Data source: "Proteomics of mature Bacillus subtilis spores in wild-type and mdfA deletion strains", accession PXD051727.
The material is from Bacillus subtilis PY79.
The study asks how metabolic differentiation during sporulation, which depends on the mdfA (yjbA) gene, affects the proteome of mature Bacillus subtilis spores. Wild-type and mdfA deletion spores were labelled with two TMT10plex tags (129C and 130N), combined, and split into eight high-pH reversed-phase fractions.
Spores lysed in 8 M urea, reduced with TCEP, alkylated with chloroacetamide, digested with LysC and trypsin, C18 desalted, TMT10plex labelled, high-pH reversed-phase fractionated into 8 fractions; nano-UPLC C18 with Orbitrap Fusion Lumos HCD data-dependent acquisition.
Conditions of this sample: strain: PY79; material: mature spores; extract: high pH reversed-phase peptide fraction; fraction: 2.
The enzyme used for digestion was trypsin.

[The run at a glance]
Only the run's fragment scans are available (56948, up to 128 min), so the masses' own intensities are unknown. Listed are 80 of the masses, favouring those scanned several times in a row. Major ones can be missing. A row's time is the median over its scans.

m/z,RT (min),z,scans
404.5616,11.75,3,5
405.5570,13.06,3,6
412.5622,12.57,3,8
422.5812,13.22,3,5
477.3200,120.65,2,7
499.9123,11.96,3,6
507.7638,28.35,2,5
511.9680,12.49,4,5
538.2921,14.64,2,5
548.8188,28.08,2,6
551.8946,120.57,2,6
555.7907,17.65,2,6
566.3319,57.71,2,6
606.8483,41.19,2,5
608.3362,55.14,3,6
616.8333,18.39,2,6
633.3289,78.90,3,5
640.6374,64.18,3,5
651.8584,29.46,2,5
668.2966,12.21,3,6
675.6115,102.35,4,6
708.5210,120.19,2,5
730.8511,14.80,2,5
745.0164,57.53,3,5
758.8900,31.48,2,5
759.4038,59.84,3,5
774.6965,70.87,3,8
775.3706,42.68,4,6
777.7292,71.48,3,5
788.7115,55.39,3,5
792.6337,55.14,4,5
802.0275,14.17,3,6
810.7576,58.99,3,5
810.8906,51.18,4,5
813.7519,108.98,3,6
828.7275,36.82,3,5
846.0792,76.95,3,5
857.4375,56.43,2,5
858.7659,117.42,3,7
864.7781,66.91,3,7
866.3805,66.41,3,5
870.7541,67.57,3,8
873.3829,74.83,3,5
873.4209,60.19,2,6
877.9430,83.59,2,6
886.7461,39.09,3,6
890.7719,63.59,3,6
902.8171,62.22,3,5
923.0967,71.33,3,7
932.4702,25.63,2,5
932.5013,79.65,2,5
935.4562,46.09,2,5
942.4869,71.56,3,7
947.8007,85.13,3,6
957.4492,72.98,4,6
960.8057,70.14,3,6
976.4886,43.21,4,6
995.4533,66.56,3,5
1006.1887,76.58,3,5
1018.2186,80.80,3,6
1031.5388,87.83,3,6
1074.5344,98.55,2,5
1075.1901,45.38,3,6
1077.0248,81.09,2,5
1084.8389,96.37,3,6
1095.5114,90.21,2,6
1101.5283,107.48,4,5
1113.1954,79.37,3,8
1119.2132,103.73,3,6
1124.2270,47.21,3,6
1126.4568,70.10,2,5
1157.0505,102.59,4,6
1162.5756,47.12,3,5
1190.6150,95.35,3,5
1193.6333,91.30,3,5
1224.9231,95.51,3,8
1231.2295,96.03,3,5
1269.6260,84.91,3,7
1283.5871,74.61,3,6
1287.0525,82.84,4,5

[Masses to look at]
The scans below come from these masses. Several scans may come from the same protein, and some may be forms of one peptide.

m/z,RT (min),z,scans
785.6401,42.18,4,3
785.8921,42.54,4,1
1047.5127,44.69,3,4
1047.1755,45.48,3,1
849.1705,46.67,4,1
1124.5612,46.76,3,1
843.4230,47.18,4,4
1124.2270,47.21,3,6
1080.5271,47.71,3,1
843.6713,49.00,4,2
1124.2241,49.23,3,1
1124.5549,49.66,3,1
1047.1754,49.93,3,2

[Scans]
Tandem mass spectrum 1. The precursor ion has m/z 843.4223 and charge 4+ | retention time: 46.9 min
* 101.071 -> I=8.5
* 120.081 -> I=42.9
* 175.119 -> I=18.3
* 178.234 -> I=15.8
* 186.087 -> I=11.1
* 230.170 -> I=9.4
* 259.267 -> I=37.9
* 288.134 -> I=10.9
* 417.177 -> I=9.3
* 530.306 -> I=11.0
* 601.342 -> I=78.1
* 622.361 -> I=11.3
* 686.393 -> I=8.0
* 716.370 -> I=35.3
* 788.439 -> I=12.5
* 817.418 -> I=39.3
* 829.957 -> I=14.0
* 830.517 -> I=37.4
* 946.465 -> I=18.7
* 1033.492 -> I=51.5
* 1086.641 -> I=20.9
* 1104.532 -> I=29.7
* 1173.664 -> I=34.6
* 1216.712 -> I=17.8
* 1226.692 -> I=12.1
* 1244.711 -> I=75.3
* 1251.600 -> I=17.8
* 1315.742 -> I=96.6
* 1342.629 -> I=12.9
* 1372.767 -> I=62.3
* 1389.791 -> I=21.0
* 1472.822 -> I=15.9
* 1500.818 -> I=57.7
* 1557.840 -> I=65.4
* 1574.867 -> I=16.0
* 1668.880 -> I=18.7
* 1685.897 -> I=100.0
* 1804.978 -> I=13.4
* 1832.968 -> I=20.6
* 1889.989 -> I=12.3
Putative peptide: (+229.16)-K(+229.16)QN(+0.98)QQSAAGQGQFGTEFASETN(+0.98)AQQVR
Assignment confidence: 85%
Lower-ranked matches: (+229.16)-K(+229.16)Q(+0.98)NQQSAAGQGQFGTEFASETN(+0.98)AQQVR, 10%
Source protein: Small, acid-soluble spore protein gamma-type (sspE, P07784)
Annotation for the first candidate:
| m/z | ion |
|---|---|
| 1685.90 | b12 |
| 1315.74 | b8 |
| 601.34 | y5 |
| 1244.71 | b7 |
| 1557.84 | b11 |
| 1372.77 | b9 |
| 1500.82 | b10 |
| 1033.49 | y9 |
| 120.08 | imm F |
| 817.42 | y7 |
| 830.52 | b3 |
| 716.37 | y6 |
| 1173.66 | b6 |
| 1104.53 | y10 |
| 1086.64 | b5 |
| 1832.97 | b13 |
| 1668.88 | b12-NH3 |
| 946.47 | y8 |
| 175.12 | y1 |
| 1251.60 | y11 |
| 1216.71 | a7 |
| 1472.82 | a10 |
| 1804.98 | a13 |
| 1889.99 | b14 |
| 1226.69 | b7-H2O |
| 186.09 | internal GQ |
| 530.31 | y4 |
| 230.17 | whole tag |
| 101.07 | imm Q |

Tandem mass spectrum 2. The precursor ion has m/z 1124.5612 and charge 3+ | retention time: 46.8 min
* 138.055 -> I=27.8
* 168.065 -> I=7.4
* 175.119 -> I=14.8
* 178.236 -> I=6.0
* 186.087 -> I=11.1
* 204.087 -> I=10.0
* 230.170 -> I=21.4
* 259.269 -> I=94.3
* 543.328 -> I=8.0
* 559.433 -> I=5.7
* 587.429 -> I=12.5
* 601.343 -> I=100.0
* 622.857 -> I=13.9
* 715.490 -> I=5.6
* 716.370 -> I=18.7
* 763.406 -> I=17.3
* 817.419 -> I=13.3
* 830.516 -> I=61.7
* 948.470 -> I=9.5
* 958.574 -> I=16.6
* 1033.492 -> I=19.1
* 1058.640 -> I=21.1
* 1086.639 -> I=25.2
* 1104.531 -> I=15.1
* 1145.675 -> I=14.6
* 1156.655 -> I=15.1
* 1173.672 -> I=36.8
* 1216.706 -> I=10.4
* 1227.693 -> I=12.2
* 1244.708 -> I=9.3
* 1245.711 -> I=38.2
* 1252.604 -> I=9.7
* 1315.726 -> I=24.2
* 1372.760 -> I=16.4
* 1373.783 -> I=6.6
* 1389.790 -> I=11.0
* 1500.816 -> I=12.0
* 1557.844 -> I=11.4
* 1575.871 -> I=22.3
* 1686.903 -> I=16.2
Putative peptide: (+229.16)-K(+229.16)QN(+0.98)QQSAAGQGQFGTEFASETDAQQVR as its M+1 isotope
Assignment confidence: 85%
Source protein: Small, acid-soluble spore protein gamma-type (sspE, P07784) (or a close relative)
Annotation:
| m/z | ion |
|---|---|
| 601.34 | y5 |
| 830.52 | b3 |
| 1245.71 | b7 M+1 |
| 1173.67 | b6 |
| 1086.64 | b5 |
| 1315.73 | b8 |
| 230.17 | whole tag |
| 1058.64 | a5 |
| 1033.49 | y9 |
| 716.37 | y6 |
| 958.57 | b4 |
| 1372.76 | b9 |
| 1104.53 | y10 |
| 175.12 | y1 |
| 1145.68 | a6 |
| 622.86 | b7++ |
| 817.42 | y7 |
| 587.43 | b1 |
| 1500.82 | b10 |
| 1557.84 | b11 |
| 186.09 | internal GQ |
| 1216.71 | a7 |
| 1244.71 | b7 |
| 559.43 | a1 |
| 715.49 | b2 |

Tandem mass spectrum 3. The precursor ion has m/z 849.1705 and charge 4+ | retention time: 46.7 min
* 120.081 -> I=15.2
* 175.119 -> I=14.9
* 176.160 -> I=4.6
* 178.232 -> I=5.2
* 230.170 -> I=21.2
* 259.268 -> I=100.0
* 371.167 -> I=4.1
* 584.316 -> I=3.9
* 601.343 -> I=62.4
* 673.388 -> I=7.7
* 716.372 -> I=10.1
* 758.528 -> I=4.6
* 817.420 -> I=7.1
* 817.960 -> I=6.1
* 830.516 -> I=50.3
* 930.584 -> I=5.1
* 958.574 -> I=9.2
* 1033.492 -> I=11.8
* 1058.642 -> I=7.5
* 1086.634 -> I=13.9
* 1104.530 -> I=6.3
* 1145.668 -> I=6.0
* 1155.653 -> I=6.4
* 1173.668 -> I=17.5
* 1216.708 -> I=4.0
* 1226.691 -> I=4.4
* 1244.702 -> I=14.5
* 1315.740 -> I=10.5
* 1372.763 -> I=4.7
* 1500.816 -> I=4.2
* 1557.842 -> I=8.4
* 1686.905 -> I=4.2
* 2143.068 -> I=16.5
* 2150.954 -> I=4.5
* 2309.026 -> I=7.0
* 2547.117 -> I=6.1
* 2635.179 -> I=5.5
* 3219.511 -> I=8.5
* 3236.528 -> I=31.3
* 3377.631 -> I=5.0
Putative peptide: (+229.16)-K(+229.16)QNQQSAAGQGQFGTEFASETDAQQVR with an aluminium ion in place of three protons (+23.958 Da) (unlocalised)
Assignment confidence: 40%
Source protein: Small, acid-soluble spore protein gamma-type (sspE, P07784) (or a close relative), if the peptide is right
Annotation:
| m/z | ion |
|---|---|
| 601.34 | y5 |
| 230.17 | whole tag |
| 2143.07 | b16 |
| 120.08 | imm F |
| 175.12 | y1 |
| 1033.49 | y9 |
| 716.37 | y6 |
| 3219.51 | b26 |
| 817.42 | y7 |
| 2309.03 | y22 |
| 1155.65 | b6-NH3 |
| 1104.53 | y10 |
| 2547.12 | y24-H2O |
| 2150.95 | y20 |
| 1226.69 | b7-NH3 |
| 371.17 | internal QNQ |
| 584.32 | y5-NH3 |

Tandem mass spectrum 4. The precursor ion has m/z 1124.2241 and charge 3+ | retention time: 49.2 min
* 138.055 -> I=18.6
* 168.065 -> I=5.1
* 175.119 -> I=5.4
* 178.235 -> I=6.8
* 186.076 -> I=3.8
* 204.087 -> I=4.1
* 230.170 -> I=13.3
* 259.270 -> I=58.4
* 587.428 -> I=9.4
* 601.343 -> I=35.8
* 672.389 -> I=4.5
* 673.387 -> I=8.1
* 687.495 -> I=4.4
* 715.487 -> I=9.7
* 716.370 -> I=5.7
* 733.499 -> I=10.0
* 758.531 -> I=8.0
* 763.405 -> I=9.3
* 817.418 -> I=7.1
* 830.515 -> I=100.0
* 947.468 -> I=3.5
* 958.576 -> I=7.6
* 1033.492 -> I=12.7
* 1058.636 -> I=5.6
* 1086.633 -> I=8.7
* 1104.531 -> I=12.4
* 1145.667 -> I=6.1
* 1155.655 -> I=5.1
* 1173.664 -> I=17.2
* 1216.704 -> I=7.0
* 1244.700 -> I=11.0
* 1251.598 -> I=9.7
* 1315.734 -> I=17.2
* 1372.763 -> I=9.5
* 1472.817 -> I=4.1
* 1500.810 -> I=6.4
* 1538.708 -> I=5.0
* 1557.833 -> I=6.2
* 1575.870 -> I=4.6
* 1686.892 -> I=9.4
The same neutral mass as scan 1, at another charge, but 2 min later. The peaks in common include scan 1's b11, y1, y5, y6, y7, y9, y10 and y11.
Putative peptide: (+229.16)-K(+229.16)QN(+0.98)QQSAAGQGQFGTEFASETN(+0.98)AQQVR
Assignment confidence: 95%
Source protein: Small, acid-soluble spore protein gamma-type (sspE, P07784)
Annotation:
| m/z | ion |
|---|---|
| 830.52 | b3 |
| 601.34 | y5 |
| 1315.73 | b8 |
| 1173.66 | b6 |
| 230.17 | whole tag |
| 1033.49 | y9 |
| 1104.53 | y10 |
| 1244.70 | b7 |
| 1251.60 | y11 |
| 715.49 | b2 |
| 1372.76 | b9 |
| 587.43 | b1 |
| 1086.63 | b5 |
| 958.58 | b4 |
| 817.42 | y7 |
| 1216.70 | a7 |
| 1500.81 | b10 |
| 1557.83 | b11 |
| 1145.67 | a6 |
| 716.37 | y6 |
| 1058.64 | a5 |
| 175.12 | y1 |
| 1155.66 | b6-H2O |
| 1538.71 | y14 |
| 687.50 | a2 |
| 1472.82 | a10 |

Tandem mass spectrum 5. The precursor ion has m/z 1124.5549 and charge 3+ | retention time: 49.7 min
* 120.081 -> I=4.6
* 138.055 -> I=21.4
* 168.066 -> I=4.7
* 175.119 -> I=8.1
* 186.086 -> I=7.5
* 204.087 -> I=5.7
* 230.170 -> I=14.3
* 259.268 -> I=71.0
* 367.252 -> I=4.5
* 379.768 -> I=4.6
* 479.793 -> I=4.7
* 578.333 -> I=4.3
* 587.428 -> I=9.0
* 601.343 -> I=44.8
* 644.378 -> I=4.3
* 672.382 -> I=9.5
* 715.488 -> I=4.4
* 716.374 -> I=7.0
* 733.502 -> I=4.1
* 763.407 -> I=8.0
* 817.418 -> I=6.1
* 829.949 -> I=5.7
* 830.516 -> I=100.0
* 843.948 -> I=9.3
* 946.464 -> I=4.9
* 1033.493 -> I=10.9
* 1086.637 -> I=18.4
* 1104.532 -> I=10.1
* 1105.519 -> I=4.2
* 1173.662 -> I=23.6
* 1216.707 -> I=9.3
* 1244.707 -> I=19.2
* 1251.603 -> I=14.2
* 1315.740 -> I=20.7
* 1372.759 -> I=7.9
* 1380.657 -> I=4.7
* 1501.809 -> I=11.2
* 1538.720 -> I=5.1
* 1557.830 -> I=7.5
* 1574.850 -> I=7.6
Putative peptide: (+229.16)-K(+229.16)QN(+0.98)QQSAAGQ(+0.98)GQFGTEFASETDAQQVR
Assignment confidence: 75%
Lower-ranked matches: (+229.16)-K(+229.16)QN(+0.98)QQSAAGQGQ(+0.98)FGTEFASETDAQQVR, 20%
Source protein: Small, acid-soluble spore protein gamma-type (sspE, P07784) (or a close relative)
Annotation for the first candidate:
| m/z | ion |
|---|---|
| 830.52 | b3 |
| 601.34 | y5 |
| 1173.66 | b6 |
| 1315.74 | b8 |
| 1244.71 | b7 |
| 1086.64 | b5 |
| 230.17 | whole tag |
| 1251.60 | y11 |
| 1501.81 | b10 |
| 1033.49 | y9 |
| 1104.53 | y10 |
| 843.95 | b12++ |
| 1216.71 | a7 |
| 587.43 | b1 |
| 175.12 | y1 |
| 1372.76 | b9 |
| 186.09 | internal GQ |
| 716.37 | y6 |
| 817.42 | y7 |
| 1538.72 | y14 |
| 946.46 | y8 |
| 1380.66 | y12 |
| 479.79 | b4++ |
| 120.08 | imm F |
| 715.49 | b2 |
| 578.33 | b6-H2O++ |

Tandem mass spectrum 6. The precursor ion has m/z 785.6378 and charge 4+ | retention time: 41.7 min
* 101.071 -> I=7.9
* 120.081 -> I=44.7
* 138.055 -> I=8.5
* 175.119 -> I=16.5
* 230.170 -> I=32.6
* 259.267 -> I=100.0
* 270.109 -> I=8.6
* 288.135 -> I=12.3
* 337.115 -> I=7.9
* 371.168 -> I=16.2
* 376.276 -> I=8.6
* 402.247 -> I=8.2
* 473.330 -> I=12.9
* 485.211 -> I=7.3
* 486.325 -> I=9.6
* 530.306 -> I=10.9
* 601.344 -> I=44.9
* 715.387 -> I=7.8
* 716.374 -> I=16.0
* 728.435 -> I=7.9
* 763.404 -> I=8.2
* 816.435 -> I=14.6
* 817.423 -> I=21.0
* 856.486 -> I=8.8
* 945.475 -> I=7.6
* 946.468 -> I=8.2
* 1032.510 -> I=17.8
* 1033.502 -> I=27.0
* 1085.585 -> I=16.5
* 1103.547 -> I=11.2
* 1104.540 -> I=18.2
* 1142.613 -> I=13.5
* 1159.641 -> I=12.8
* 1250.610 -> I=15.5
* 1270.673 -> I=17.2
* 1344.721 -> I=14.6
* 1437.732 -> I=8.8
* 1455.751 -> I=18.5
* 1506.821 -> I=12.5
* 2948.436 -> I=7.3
Compared with scan 1, the neutral mass is about 231.14 Da lighter. Recurring here: that scan's y1, y4 and y5.
Putative peptide: K(+229.16)QNQQSAAGQGQFGTEFASETNAQQVR
Assignment confidence: 98%
Source protein: Small, acid-soluble spore protein gamma-type (sspE, P07784)
Annotation:
| m/z | ion |
|---|---|
| 601.34 | y5 |
| 120.08 | imm F |
| 230.17 | whole tag |
| 1455.75 | b12 |
| 1032.51 | y9 |
| 1270.67 | b10 |
| 175.12 | y1 |
| 1085.59 | b8 |
| 371.17 | internal QNQ |
| 1250.61 | y11 |
| 816.44 | y7 |
| 1142.61 | b9 |
| 1103.55 | y10 |
| 530.31 | y4 |
| 486.33 | b2 |
| 856.49 | b5 |
| 1437.73 | b12-H2O |
| 402.25 | y3 |
| 101.07 | imm Q |
| 715.39 | y6 |
| 945.48 | y8 |

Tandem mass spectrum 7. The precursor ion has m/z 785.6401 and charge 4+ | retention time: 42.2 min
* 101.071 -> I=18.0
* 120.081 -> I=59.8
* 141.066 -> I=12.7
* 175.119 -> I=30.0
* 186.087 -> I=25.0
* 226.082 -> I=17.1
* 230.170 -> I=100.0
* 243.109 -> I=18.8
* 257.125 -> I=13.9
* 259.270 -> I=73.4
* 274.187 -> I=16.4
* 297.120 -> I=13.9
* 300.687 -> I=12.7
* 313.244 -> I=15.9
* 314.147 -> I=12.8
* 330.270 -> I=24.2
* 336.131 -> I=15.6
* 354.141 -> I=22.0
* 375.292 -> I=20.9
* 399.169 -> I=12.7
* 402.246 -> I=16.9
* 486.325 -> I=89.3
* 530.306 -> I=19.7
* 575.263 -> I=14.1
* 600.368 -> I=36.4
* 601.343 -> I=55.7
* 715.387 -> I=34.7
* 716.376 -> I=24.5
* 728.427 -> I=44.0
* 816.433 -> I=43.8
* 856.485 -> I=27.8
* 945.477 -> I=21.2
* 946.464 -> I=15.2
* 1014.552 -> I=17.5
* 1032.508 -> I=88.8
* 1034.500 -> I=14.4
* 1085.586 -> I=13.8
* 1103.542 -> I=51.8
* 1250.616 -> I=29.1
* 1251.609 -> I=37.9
Same precursor as scan 6. Shared peaks include that scan's y4, y5, y6, y7, y8, y9, y10 and y11.
Putative peptide: K(+229.16)QNQQSAAGQGQFGTEFASETNAQQVR
Assignment confidence: 99%
Source protein: Small, acid-soluble spore protein gamma-type (sspE, P07784)
Annotation:
| m/z | ion |
|---|---|
| 230.17 | whole tag |
| 486.33 | b2 |
| 1032.51 | y9 |
| 120.08 | imm F |
| 601.34 | y5 |
| 1103.54 | y10 |
| 728.43 | b4 |
| 816.43 | y7 |
| 1251.61 | y11 M+1 |
| 600.37 | b3 |
| 715.39 | y6 |
| 175.12 | y1 |
| 1250.62 | y11 |
| 856.49 | b5 |
| 186.09 | internal GQ |
| 330.27 | a1 |
| 945.48 | y8 |
| 530.31 | y4 |
| 243.11 | internal QN |
| 101.07 | imm Q |
| 1014.55 | b7 |
| 402.25 | y3 |
| 274.19 | y2 |
| 257.13 | internal QQ |
| 1085.59 | b8 |
| 314.15 | internal QGQ |
| 300.69 | b3++ |

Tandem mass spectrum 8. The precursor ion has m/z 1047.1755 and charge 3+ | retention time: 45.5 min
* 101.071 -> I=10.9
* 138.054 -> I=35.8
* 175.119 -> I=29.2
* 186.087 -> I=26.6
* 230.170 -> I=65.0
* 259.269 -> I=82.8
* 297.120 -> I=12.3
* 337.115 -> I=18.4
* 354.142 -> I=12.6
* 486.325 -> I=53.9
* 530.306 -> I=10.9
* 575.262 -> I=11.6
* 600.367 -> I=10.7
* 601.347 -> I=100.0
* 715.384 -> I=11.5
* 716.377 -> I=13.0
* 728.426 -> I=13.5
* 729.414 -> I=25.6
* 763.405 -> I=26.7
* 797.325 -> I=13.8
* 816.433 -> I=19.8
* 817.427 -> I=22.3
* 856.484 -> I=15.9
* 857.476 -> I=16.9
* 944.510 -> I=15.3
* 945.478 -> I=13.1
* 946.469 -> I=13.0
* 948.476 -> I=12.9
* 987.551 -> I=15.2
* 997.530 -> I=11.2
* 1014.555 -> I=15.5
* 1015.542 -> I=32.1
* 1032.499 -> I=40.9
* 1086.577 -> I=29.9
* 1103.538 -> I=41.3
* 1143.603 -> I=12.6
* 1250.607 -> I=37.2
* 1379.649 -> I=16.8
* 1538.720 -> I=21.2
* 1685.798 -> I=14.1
Same neutral mass as scan 6, at another charge, but 4 min later. Shared peaks include that scan's y4, y5, y6, y7, y8, y9, y10 and y11.
Putative peptide: K(+229.16)QNQQSAAGQGQFGTEFASETNAQQVR
Assignment confidence: 85%
Source protein: Small, acid-soluble spore protein gamma-type (sspE, P07784)
Annotation:
| m/z | ion |
|---|---|
| 601.35 | y5 |
| 230.17 | whole tag |
| 486.33 | b2 |
| 1103.54 | y10 |
| 1032.50 | y9 |
| 1250.61 | y11 |
| 175.12 | y1 |
| 186.09 | internal GQ |
| 816.43 | y7 |
| 1379.65 | y12 |
| 856.48 | b5 |
| 1014.56 | b7 |
| 728.43 | b4 |
| 945.48 | y8 |
| 715.38 | y6 |
| 997.53 | b7-NH3 |
| 101.07 | imm Q |
| 530.31 | y4 |
| 600.37 | b3 |

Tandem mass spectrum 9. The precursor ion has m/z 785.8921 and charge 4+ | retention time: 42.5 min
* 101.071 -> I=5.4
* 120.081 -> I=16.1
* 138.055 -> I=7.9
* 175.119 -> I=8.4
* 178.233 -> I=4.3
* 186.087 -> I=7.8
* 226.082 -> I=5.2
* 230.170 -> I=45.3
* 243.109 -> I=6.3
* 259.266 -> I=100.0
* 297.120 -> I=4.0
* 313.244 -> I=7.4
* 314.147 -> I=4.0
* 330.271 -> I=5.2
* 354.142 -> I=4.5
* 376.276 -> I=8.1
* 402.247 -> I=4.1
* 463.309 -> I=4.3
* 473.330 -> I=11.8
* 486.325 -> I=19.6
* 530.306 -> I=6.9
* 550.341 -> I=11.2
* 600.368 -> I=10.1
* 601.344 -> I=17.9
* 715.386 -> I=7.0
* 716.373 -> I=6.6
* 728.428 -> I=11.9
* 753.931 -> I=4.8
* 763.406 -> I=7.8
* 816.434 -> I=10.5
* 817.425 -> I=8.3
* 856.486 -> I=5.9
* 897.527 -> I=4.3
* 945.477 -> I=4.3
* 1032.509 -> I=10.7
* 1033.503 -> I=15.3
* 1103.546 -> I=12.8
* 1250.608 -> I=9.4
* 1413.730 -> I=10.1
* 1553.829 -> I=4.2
Putative peptide: K(+229.16)QNQQSAAGQGQFGTEFASETDAQQVR
Assignment confidence: 85%
Lower-ranked matches: (+229.16)-KQNQQSAAGQGQFGTEFASETDAQQVR, 5%
Source protein: Small, acid-soluble spore protein gamma-type (sspE, P07784) (or a close relative)
Annotation for the first candidate:
| m/z | ion |
|---|---|
| 230.17 | whole tag |
| 486.33 | b2 |
| 601.34 | y5 |
| 120.08 | imm F |
| 1033.50 | y9 |
| 728.43 | b4 |
| 600.37 | b3 |
| 175.12 | y1 |
| 817.43 | y7 |
| 530.31 | y4 |
| 716.37 | y6 |
| 243.11 | internal GQG |
| 856.49 | b5 |
| 101.07 | imm Q |
| 330.27 | a1 |
| 945.48 | b16++ |
| 402.25 | y3 |
| 314.15 | internal QGQ |

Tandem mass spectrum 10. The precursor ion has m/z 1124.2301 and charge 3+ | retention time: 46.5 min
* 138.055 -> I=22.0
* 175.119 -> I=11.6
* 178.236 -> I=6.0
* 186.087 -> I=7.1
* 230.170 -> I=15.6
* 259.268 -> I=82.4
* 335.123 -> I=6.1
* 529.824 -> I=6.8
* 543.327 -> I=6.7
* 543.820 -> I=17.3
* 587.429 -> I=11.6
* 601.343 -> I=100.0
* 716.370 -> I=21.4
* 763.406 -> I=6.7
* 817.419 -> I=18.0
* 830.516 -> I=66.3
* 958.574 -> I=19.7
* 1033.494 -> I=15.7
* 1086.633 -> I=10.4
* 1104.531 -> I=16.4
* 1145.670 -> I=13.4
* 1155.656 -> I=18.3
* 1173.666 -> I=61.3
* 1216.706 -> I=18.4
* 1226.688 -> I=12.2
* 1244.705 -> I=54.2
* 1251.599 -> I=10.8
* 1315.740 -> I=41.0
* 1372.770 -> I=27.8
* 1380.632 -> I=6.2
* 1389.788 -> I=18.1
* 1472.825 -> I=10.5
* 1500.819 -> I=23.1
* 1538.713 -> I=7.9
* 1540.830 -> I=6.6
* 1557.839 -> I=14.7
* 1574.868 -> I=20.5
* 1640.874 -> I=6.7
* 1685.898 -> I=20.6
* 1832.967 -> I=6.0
Same neutral mass as scan 1, in a different charge state and at about the same time. The peaks in common include that scan's b13, y1, y5, y6, y7, y9, y10 and y11.
Putative peptide: (+229.16)-K(+229.16)QN(+0.98)QQSAAGQGQFGTEFASETN(+0.98)AQQVR
Assignment confidence: 90%
Lower-ranked matches: (+229.16)-K(+229.16)Q(+0.98)NQQSAAGQGQFGTEFASETN(+0.98)AQQVR, 5%
Source protein: Small, acid-soluble spore protein gamma-type (sspE, P07784)
Annotation for the first candidate:
| m/z | ion |
|---|---|
| 601.34 | y5 |
| 830.52 | b3 |
| 1173.67 | b6 |
| 1244.71 | b7 |
| 1315.74 | b8 |
| 1372.77 | b9 |
| 1500.82 | b10 |
| 716.37 | y6 |
| 1685.90 | b12 |
| 958.57 | b4 |
| 1216.71 | a7 |
| 1155.66 | b6-H2O |
| 817.42 | y7 |
| 543.82 | b5++ |
| 1104.53 | y10 |
| 1033.49 | y9 |
| 230.17 | whole tag |
| 1557.84 | b11 |
| 1145.67 | a6 |
| 1226.69 | b7-H2O |
| 587.43 | b1 |
| 175.12 | y1 |
| 1251.60 | y11 |
| 1472.83 | a10 |
| 1086.63 | b5 |
| 1538.71 | y14 |
| 186.09 | internal GQ |
| 1380.63 | y12 |
| 1832.97 | b13 |

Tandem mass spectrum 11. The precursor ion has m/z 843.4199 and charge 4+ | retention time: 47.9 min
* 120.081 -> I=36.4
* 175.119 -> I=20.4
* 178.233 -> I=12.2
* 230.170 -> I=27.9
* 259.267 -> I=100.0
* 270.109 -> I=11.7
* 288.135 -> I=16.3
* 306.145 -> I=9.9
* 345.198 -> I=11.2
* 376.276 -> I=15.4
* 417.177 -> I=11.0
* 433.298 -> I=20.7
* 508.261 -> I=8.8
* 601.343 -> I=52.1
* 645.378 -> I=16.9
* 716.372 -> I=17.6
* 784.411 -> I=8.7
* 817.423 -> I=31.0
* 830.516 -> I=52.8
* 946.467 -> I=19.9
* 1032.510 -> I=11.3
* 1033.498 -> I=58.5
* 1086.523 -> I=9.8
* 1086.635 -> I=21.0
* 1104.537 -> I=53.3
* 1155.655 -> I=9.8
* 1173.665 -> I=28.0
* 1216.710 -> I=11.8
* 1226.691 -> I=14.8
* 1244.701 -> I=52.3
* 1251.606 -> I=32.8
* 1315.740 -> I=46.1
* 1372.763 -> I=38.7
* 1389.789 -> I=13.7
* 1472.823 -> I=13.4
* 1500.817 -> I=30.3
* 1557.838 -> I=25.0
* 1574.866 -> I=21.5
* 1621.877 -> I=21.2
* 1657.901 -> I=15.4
Same neutral mass as scan 4, at another charge. Recurring here: that scan's b11, y1, y5, y6, y7, y9, y10 and y11.
Putative peptide: (+229.16)-K(+229.16)QN(+0.98)QQSAAGQGQFGTEFASETN(+0.98)AQQVR
Assignment confidence: 85%
Lower-ranked matches: (+229.16)-K(+229.16)Q(+0.98)NQQSAAGQGQFGTEFASETN(+0.98)AQQVR, 10%
Source protein: Small, acid-soluble spore protein gamma-type (sspE, P07784)
Annotation for the first candidate:
| m/z | ion |
|---|---|
| 1033.50 | y9 |
| 1104.54 | y10 |
| 830.52 | b3 |
| 1244.70 | b7 |
| 601.34 | y5 |
| 1315.74 | b8 |
| 1372.76 | b9 |
| 120.08 | imm F |
| 1251.61 | y11 |
| 817.42 | y7 |
| 1500.82 | b10 |
| 1173.67 | b6 |
| 230.17 | whole tag |
| 1557.84 | b11 |
| 1086.64 | b5 |
| 175.12 | y1 |
| 946.47 | y8 |
| 716.37 | y6 |
| 288.14 | internal FGT-H2O |
| 1226.69 | b7-H2O |
| 1472.82 | a10 |
| 1216.71 | a7 |
| 306.15 | internal FGT |
| 1086.52 | y10-H2O |
| 1155.66 | b6-H2O |

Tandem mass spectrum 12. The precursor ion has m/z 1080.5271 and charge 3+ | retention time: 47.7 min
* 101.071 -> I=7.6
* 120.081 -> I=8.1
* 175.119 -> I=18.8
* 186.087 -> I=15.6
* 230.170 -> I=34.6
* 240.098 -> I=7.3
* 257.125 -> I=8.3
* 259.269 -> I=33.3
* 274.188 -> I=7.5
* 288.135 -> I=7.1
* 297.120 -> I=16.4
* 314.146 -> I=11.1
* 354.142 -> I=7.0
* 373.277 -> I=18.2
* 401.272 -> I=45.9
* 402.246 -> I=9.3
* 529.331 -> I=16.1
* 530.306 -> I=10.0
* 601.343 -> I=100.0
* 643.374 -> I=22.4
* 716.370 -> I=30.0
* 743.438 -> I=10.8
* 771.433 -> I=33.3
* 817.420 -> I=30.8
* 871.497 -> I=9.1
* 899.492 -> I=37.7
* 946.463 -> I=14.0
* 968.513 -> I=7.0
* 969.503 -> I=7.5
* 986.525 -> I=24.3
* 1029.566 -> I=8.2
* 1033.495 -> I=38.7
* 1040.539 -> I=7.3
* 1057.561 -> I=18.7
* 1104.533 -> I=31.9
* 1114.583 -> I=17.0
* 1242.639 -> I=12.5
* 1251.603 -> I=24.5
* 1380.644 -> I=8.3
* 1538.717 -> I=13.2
Putative peptide: (+229.16)-K(+100.02)QNQQSAAGQGQFGTEFASETNAQQVR
Assignment confidence: 40%
Source protein: Small, acid-soluble spore protein gamma-type (sspE, P07784), if the peptide is right
Annotation:
| m/z | ion |
|---|---|
| 601.34 | y5 |
| 230.17 | whole tag |
| 1104.53 | b18++ |
| 175.12 | y1 |
| 1242.64 | b9 |
| 314.15 | internal QGQ |
| 530.31 | y4 |
| 402.25 | y3 |
| 257.13 | internal AGQ |
| 120.08 | imm F |
| 101.07 | imm Q |
| 274.19 | y2 |

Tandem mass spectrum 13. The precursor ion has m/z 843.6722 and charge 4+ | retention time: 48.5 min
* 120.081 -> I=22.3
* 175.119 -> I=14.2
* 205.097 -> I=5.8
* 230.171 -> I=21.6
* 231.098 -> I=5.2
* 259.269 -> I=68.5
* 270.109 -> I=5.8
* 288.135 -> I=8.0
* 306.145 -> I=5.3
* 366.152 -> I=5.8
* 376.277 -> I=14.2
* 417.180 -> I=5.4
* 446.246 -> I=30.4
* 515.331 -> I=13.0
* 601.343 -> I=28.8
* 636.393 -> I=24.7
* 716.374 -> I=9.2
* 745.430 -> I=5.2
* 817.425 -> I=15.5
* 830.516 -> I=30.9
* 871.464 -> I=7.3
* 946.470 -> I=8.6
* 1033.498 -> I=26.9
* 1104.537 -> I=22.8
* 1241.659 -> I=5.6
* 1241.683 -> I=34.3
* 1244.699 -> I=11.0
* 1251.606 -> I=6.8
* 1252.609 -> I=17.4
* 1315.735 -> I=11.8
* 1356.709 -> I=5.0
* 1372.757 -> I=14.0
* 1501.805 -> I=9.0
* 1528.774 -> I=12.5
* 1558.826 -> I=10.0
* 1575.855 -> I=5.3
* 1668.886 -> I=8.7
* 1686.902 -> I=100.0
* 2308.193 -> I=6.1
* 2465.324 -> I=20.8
Against scan 9, this peptide measures about 231.12 Da heavier. Shared peaks include that scan's y1, y5, y6, y7 and y9.
Putative peptide: (+229.16)-K(+229.16)QN(+0.98)QQSAAGQ(+0.98)GQFGTEFASETDAQQVR
Assignment confidence: 75%
Lower-ranked matches: (+229.16)-K(+229.16)Q(+0.98)NQQSAAGQ(+0.98)GQFGTEFASETDAQQVR, 10%; (+229.16)-K(+229.16)Q(+0.98)NQQSAAGQGQFGTEFASETDAQQVR as its M+1 isotope, 5%
Source protein: Small, acid-soluble spore protein gamma-type (sspE, P07784) (or a close relative)
Annotation for the first candidate:
| m/z | ion |
|---|---|
| 1686.90 | b12 |
| 830.52 | b3 |
| 601.34 | y5 |
| 1033.50 | y9 |
| 1104.54 | y10 |
| 120.08 | imm F |
| 230.17 | whole tag |
| 817.43 | y7 |
| 175.12 | y1 |
| 1372.76 | b9 |
| 1315.74 | b8 |
| 1244.70 | b7 |
| 1558.83 | b11 |
| 716.37 | y6 |
| 1501.81 | b10 |
| 1668.89 | b12-H2O |
| 946.47 | y8 |
| 288.14 | internal FGT-H2O |
| 1251.61 | y11 |
| 205.10 | internal FG |
| 306.15 | internal FGT |
| 231.10 | internal TE |

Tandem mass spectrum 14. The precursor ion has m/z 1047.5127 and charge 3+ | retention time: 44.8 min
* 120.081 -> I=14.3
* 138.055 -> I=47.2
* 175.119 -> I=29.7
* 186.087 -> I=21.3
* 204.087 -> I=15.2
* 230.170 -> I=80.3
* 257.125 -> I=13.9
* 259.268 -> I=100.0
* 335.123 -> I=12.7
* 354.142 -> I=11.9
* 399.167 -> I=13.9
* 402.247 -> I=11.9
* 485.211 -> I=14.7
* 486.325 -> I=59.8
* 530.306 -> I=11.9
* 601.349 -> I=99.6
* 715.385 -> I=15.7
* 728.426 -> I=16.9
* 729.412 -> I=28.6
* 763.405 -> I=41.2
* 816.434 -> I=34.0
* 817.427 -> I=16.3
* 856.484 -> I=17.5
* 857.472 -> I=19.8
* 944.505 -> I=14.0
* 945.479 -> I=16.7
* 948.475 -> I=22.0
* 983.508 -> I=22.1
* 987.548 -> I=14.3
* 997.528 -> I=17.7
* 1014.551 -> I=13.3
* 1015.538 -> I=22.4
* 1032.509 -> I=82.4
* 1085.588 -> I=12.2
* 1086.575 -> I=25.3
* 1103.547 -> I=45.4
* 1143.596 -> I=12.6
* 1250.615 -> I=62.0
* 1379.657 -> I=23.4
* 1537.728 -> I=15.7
The same neutral mass as scan 9, at another charge, but 2 min later. A modification may sit on another residue here, which would move the fragments between the two sites. The peaks in common include scan 9's b4, b5, b16++, y1, y3, y4, y5 and y7.
Putative peptide: (+229.16)-KQNQQSAAGQGQFGTEFASETDAQQVR
Assignment confidence: 50%
Lower-ranked matches: K(+229.16)QNQQSAAGQGQFGTEFASETDAQQVR, 40%
Source protein: Small, acid-soluble spore protein gamma-type (sspE, P07784) (or a close relative)
Annotation for the first candidate:
| m/z | ion |
|---|---|
| 601.35 | y5 |
| 230.17 | whole tag |
| 486.33 | b2 |
| 175.12 | y1 |
| 997.53 | b7-NH3 |
| 856.48 | b5 |
| 728.43 | b4 |
| 945.48 | b16++ |
| 817.43 | y7 |
| 120.08 | imm F |
| 257.13 | internal AGQ |
| 1014.55 | b7 |
| 1085.59 | b8 |
| 530.31 | y4 |
| 402.25 | y3 |

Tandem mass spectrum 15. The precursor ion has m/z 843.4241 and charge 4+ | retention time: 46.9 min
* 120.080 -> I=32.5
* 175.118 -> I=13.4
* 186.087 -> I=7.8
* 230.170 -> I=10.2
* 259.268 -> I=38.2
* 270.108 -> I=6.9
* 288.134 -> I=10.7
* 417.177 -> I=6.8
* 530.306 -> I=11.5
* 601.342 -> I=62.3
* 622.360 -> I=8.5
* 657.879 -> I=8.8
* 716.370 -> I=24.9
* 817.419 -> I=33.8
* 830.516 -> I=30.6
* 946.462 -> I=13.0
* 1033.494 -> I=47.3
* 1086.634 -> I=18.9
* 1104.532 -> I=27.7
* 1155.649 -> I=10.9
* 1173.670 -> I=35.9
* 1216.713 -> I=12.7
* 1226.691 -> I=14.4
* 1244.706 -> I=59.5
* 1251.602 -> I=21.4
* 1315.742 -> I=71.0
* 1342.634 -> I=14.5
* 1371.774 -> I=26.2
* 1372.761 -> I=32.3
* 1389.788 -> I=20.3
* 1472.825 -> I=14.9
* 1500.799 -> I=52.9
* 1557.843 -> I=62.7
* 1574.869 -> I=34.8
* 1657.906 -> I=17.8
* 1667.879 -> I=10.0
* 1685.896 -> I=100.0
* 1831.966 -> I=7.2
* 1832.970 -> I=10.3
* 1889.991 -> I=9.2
Same neutral mass as scan 10, in a different charge state and at about the same time. The peaks in common include that scan's b13, y1, y5, y6, y7, y9, y10 and y11.
Putative peptide: (+229.16)-K(+229.16)QN(+0.98)QQSAAGQGQFGTEFASETN(+0.98)AQQVR
Assignment confidence: 80%
Lower-ranked matches: (+229.16)-K(+229.16)Q(+0.98)NQQSAAGQGQFGTEFASETN(+0.98)AQQVR, 15%
Source protein: Small, acid-soluble spore protein gamma-type (sspE, P07784)
Annotation for the first candidate:
| m/z | ion |
|---|---|
| 1685.90 | b12 |
| 1315.74 | b8 |
| 1557.84 | b11 |
| 601.34 | y5 |
| 1244.71 | b7 |
| 1033.49 | y9 |
| 1173.67 | b6 |
| 817.42 | y7 |
| 120.08 | imm F |
| 1372.76 | b9 |
| 830.52 | b3 |
| 1104.53 | y10 |
| 716.37 | y6 |
| 1251.60 | y11 |
| 1086.63 | b5 |
| 1657.91 | a12 |
| 1226.69 | b7-H2O |
| 175.12 | y1 |
| 946.46 | y8 |
| 1216.71 | a7 |
| 530.31 | y4 |
| 1155.65 | b6-H2O |
| 1832.97 | b13 |
| 230.17 | whole tag |
| 1667.88 | b12-H2O |
| 1889.99 | b14 |
| 186.09 | internal GQ |

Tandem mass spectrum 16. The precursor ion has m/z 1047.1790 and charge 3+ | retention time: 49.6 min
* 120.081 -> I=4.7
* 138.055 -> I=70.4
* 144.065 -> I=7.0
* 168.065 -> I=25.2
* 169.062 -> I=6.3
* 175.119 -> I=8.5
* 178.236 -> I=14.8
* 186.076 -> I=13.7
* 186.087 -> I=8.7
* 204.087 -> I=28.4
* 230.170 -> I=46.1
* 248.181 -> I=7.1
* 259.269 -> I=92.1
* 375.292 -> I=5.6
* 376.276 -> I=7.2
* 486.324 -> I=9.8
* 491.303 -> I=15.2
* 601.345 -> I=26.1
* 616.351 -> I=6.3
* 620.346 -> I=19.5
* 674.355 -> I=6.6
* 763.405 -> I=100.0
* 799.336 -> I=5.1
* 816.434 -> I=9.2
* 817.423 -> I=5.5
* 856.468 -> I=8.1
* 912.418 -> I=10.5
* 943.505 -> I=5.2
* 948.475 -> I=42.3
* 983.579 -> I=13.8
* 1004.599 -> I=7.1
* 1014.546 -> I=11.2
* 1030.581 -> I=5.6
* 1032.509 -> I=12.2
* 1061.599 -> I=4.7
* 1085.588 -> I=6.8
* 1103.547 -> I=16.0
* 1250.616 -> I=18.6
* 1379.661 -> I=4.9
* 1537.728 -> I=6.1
Same neutral mass as scan 6, at another charge, but 8 min later. A modification may sit on another residue here, which would move the fragments between the two sites. Shared peaks include scan 6's b2, b8, y1, y5, y7, y9, y10 and y11.
Putative peptide: (+229.16)-KQNQQSAAGQGQFGTEFASETNAQQVR
Assignment confidence: 85%
Lower-ranked matches: K(+229.16)QNQQSAAGQGQFGTEFASETNAQQVR, 15%
Source protein: Small, acid-soluble spore protein gamma-type (sspE, P07784)
Annotation for the first candidate:
| m/z | ion |
|---|---|
| 230.17 | whole tag |
| 601.35 | y5 |
| 1250.62 | y11 |
| 1103.55 | y10 |
| 1032.51 | y9 |
| 1014.55 | b7 |
| 486.32 | b2 |
| 816.43 | y7 |
| 175.12 | y1 |
| 1085.59 | b8 |
| 1537.73 | y14 |
| 943.51 | b6 |
| 1379.66 | y12 |
| 120.08 | imm F |

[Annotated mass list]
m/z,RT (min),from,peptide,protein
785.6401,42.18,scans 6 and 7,K(+229.16)QNQQSAAGQGQFGTEFASETNAQQVR,sspE
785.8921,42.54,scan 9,K(+229.16)QNQQSAAGQGQFGTEFASETDAQQVR (site uncertain),sspE (or a close relative)
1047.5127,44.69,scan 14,(+229.16)-KQNQQSAAGQGQFGTEFASETDAQQVR (site uncertain),sspE (or a close relative)
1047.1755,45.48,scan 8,K(+229.16)QNQQSAAGQGQFGTEFASETNAQQVR,sspE
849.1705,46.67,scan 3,"(+229.16)-K(+229.16)QNQQSAAGQGQFGTEFASETDAQQVR and an aluminium ion in place of three protons (+23.958 Da), position not fixed by the fragments (only a guess)","sspE (or a close relative), if the peptide is right"
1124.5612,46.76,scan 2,(+229.16)-K(+229.16)QN(+0.98)QQSAAGQGQFGTEFASETDAQQVR as its M+1 isotope,sspE (or a close relative)
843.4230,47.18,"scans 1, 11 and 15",(+229.16)-K(+229.16)QN(+0.98)QQSAAGQGQFGTEFASETN(+0.98)AQQVR (site uncertain),sspE
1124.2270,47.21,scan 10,(+229.16)-K(+229.16)QN(+0.98)QQSAAGQGQFGTEFASETN(+0.98)AQQVR (site uncertain),sspE
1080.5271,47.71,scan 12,(+229.16)-K(+100.02)QNQQSAAGQGQFGTEFASETNAQQVR (only a guess),"sspE, if the peptide is right"
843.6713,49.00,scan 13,(+229.16)-K(+229.16)QN(+0.98)QQSAAGQ(+0.98)GQFGTEFASETDAQQVR (modification uncertain),sspE (or a close relative)
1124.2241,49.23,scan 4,(+229.16)-K(+229.16)QN(+0.98)QQSAAGQGQFGTEFASETN(+0.98)AQQVR,sspE
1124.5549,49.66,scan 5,(+229.16)-K(+229.16)QN(+0.98)QQSAAGQ(+0.98)GQFGTEFASETDAQQVR (site uncertain),sspE (or a close relative)
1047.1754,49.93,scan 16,(+229.16)-KQNQQSAAGQGQFGTEFASETNAQQVR (site uncertain),sspE

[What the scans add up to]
- Scans 1, 2, 4, 5, 6, 7, 8, 9, 10, 11, 13, 14, 15 and 16: 2 peptides of Small, acid-soluble spore protein gamma-type (sspE, P07784). These scans cover residues 17-43 of its 84 residues. 1 of the peptides could also come from a close relative. Scans 3 and 12 may belong here too.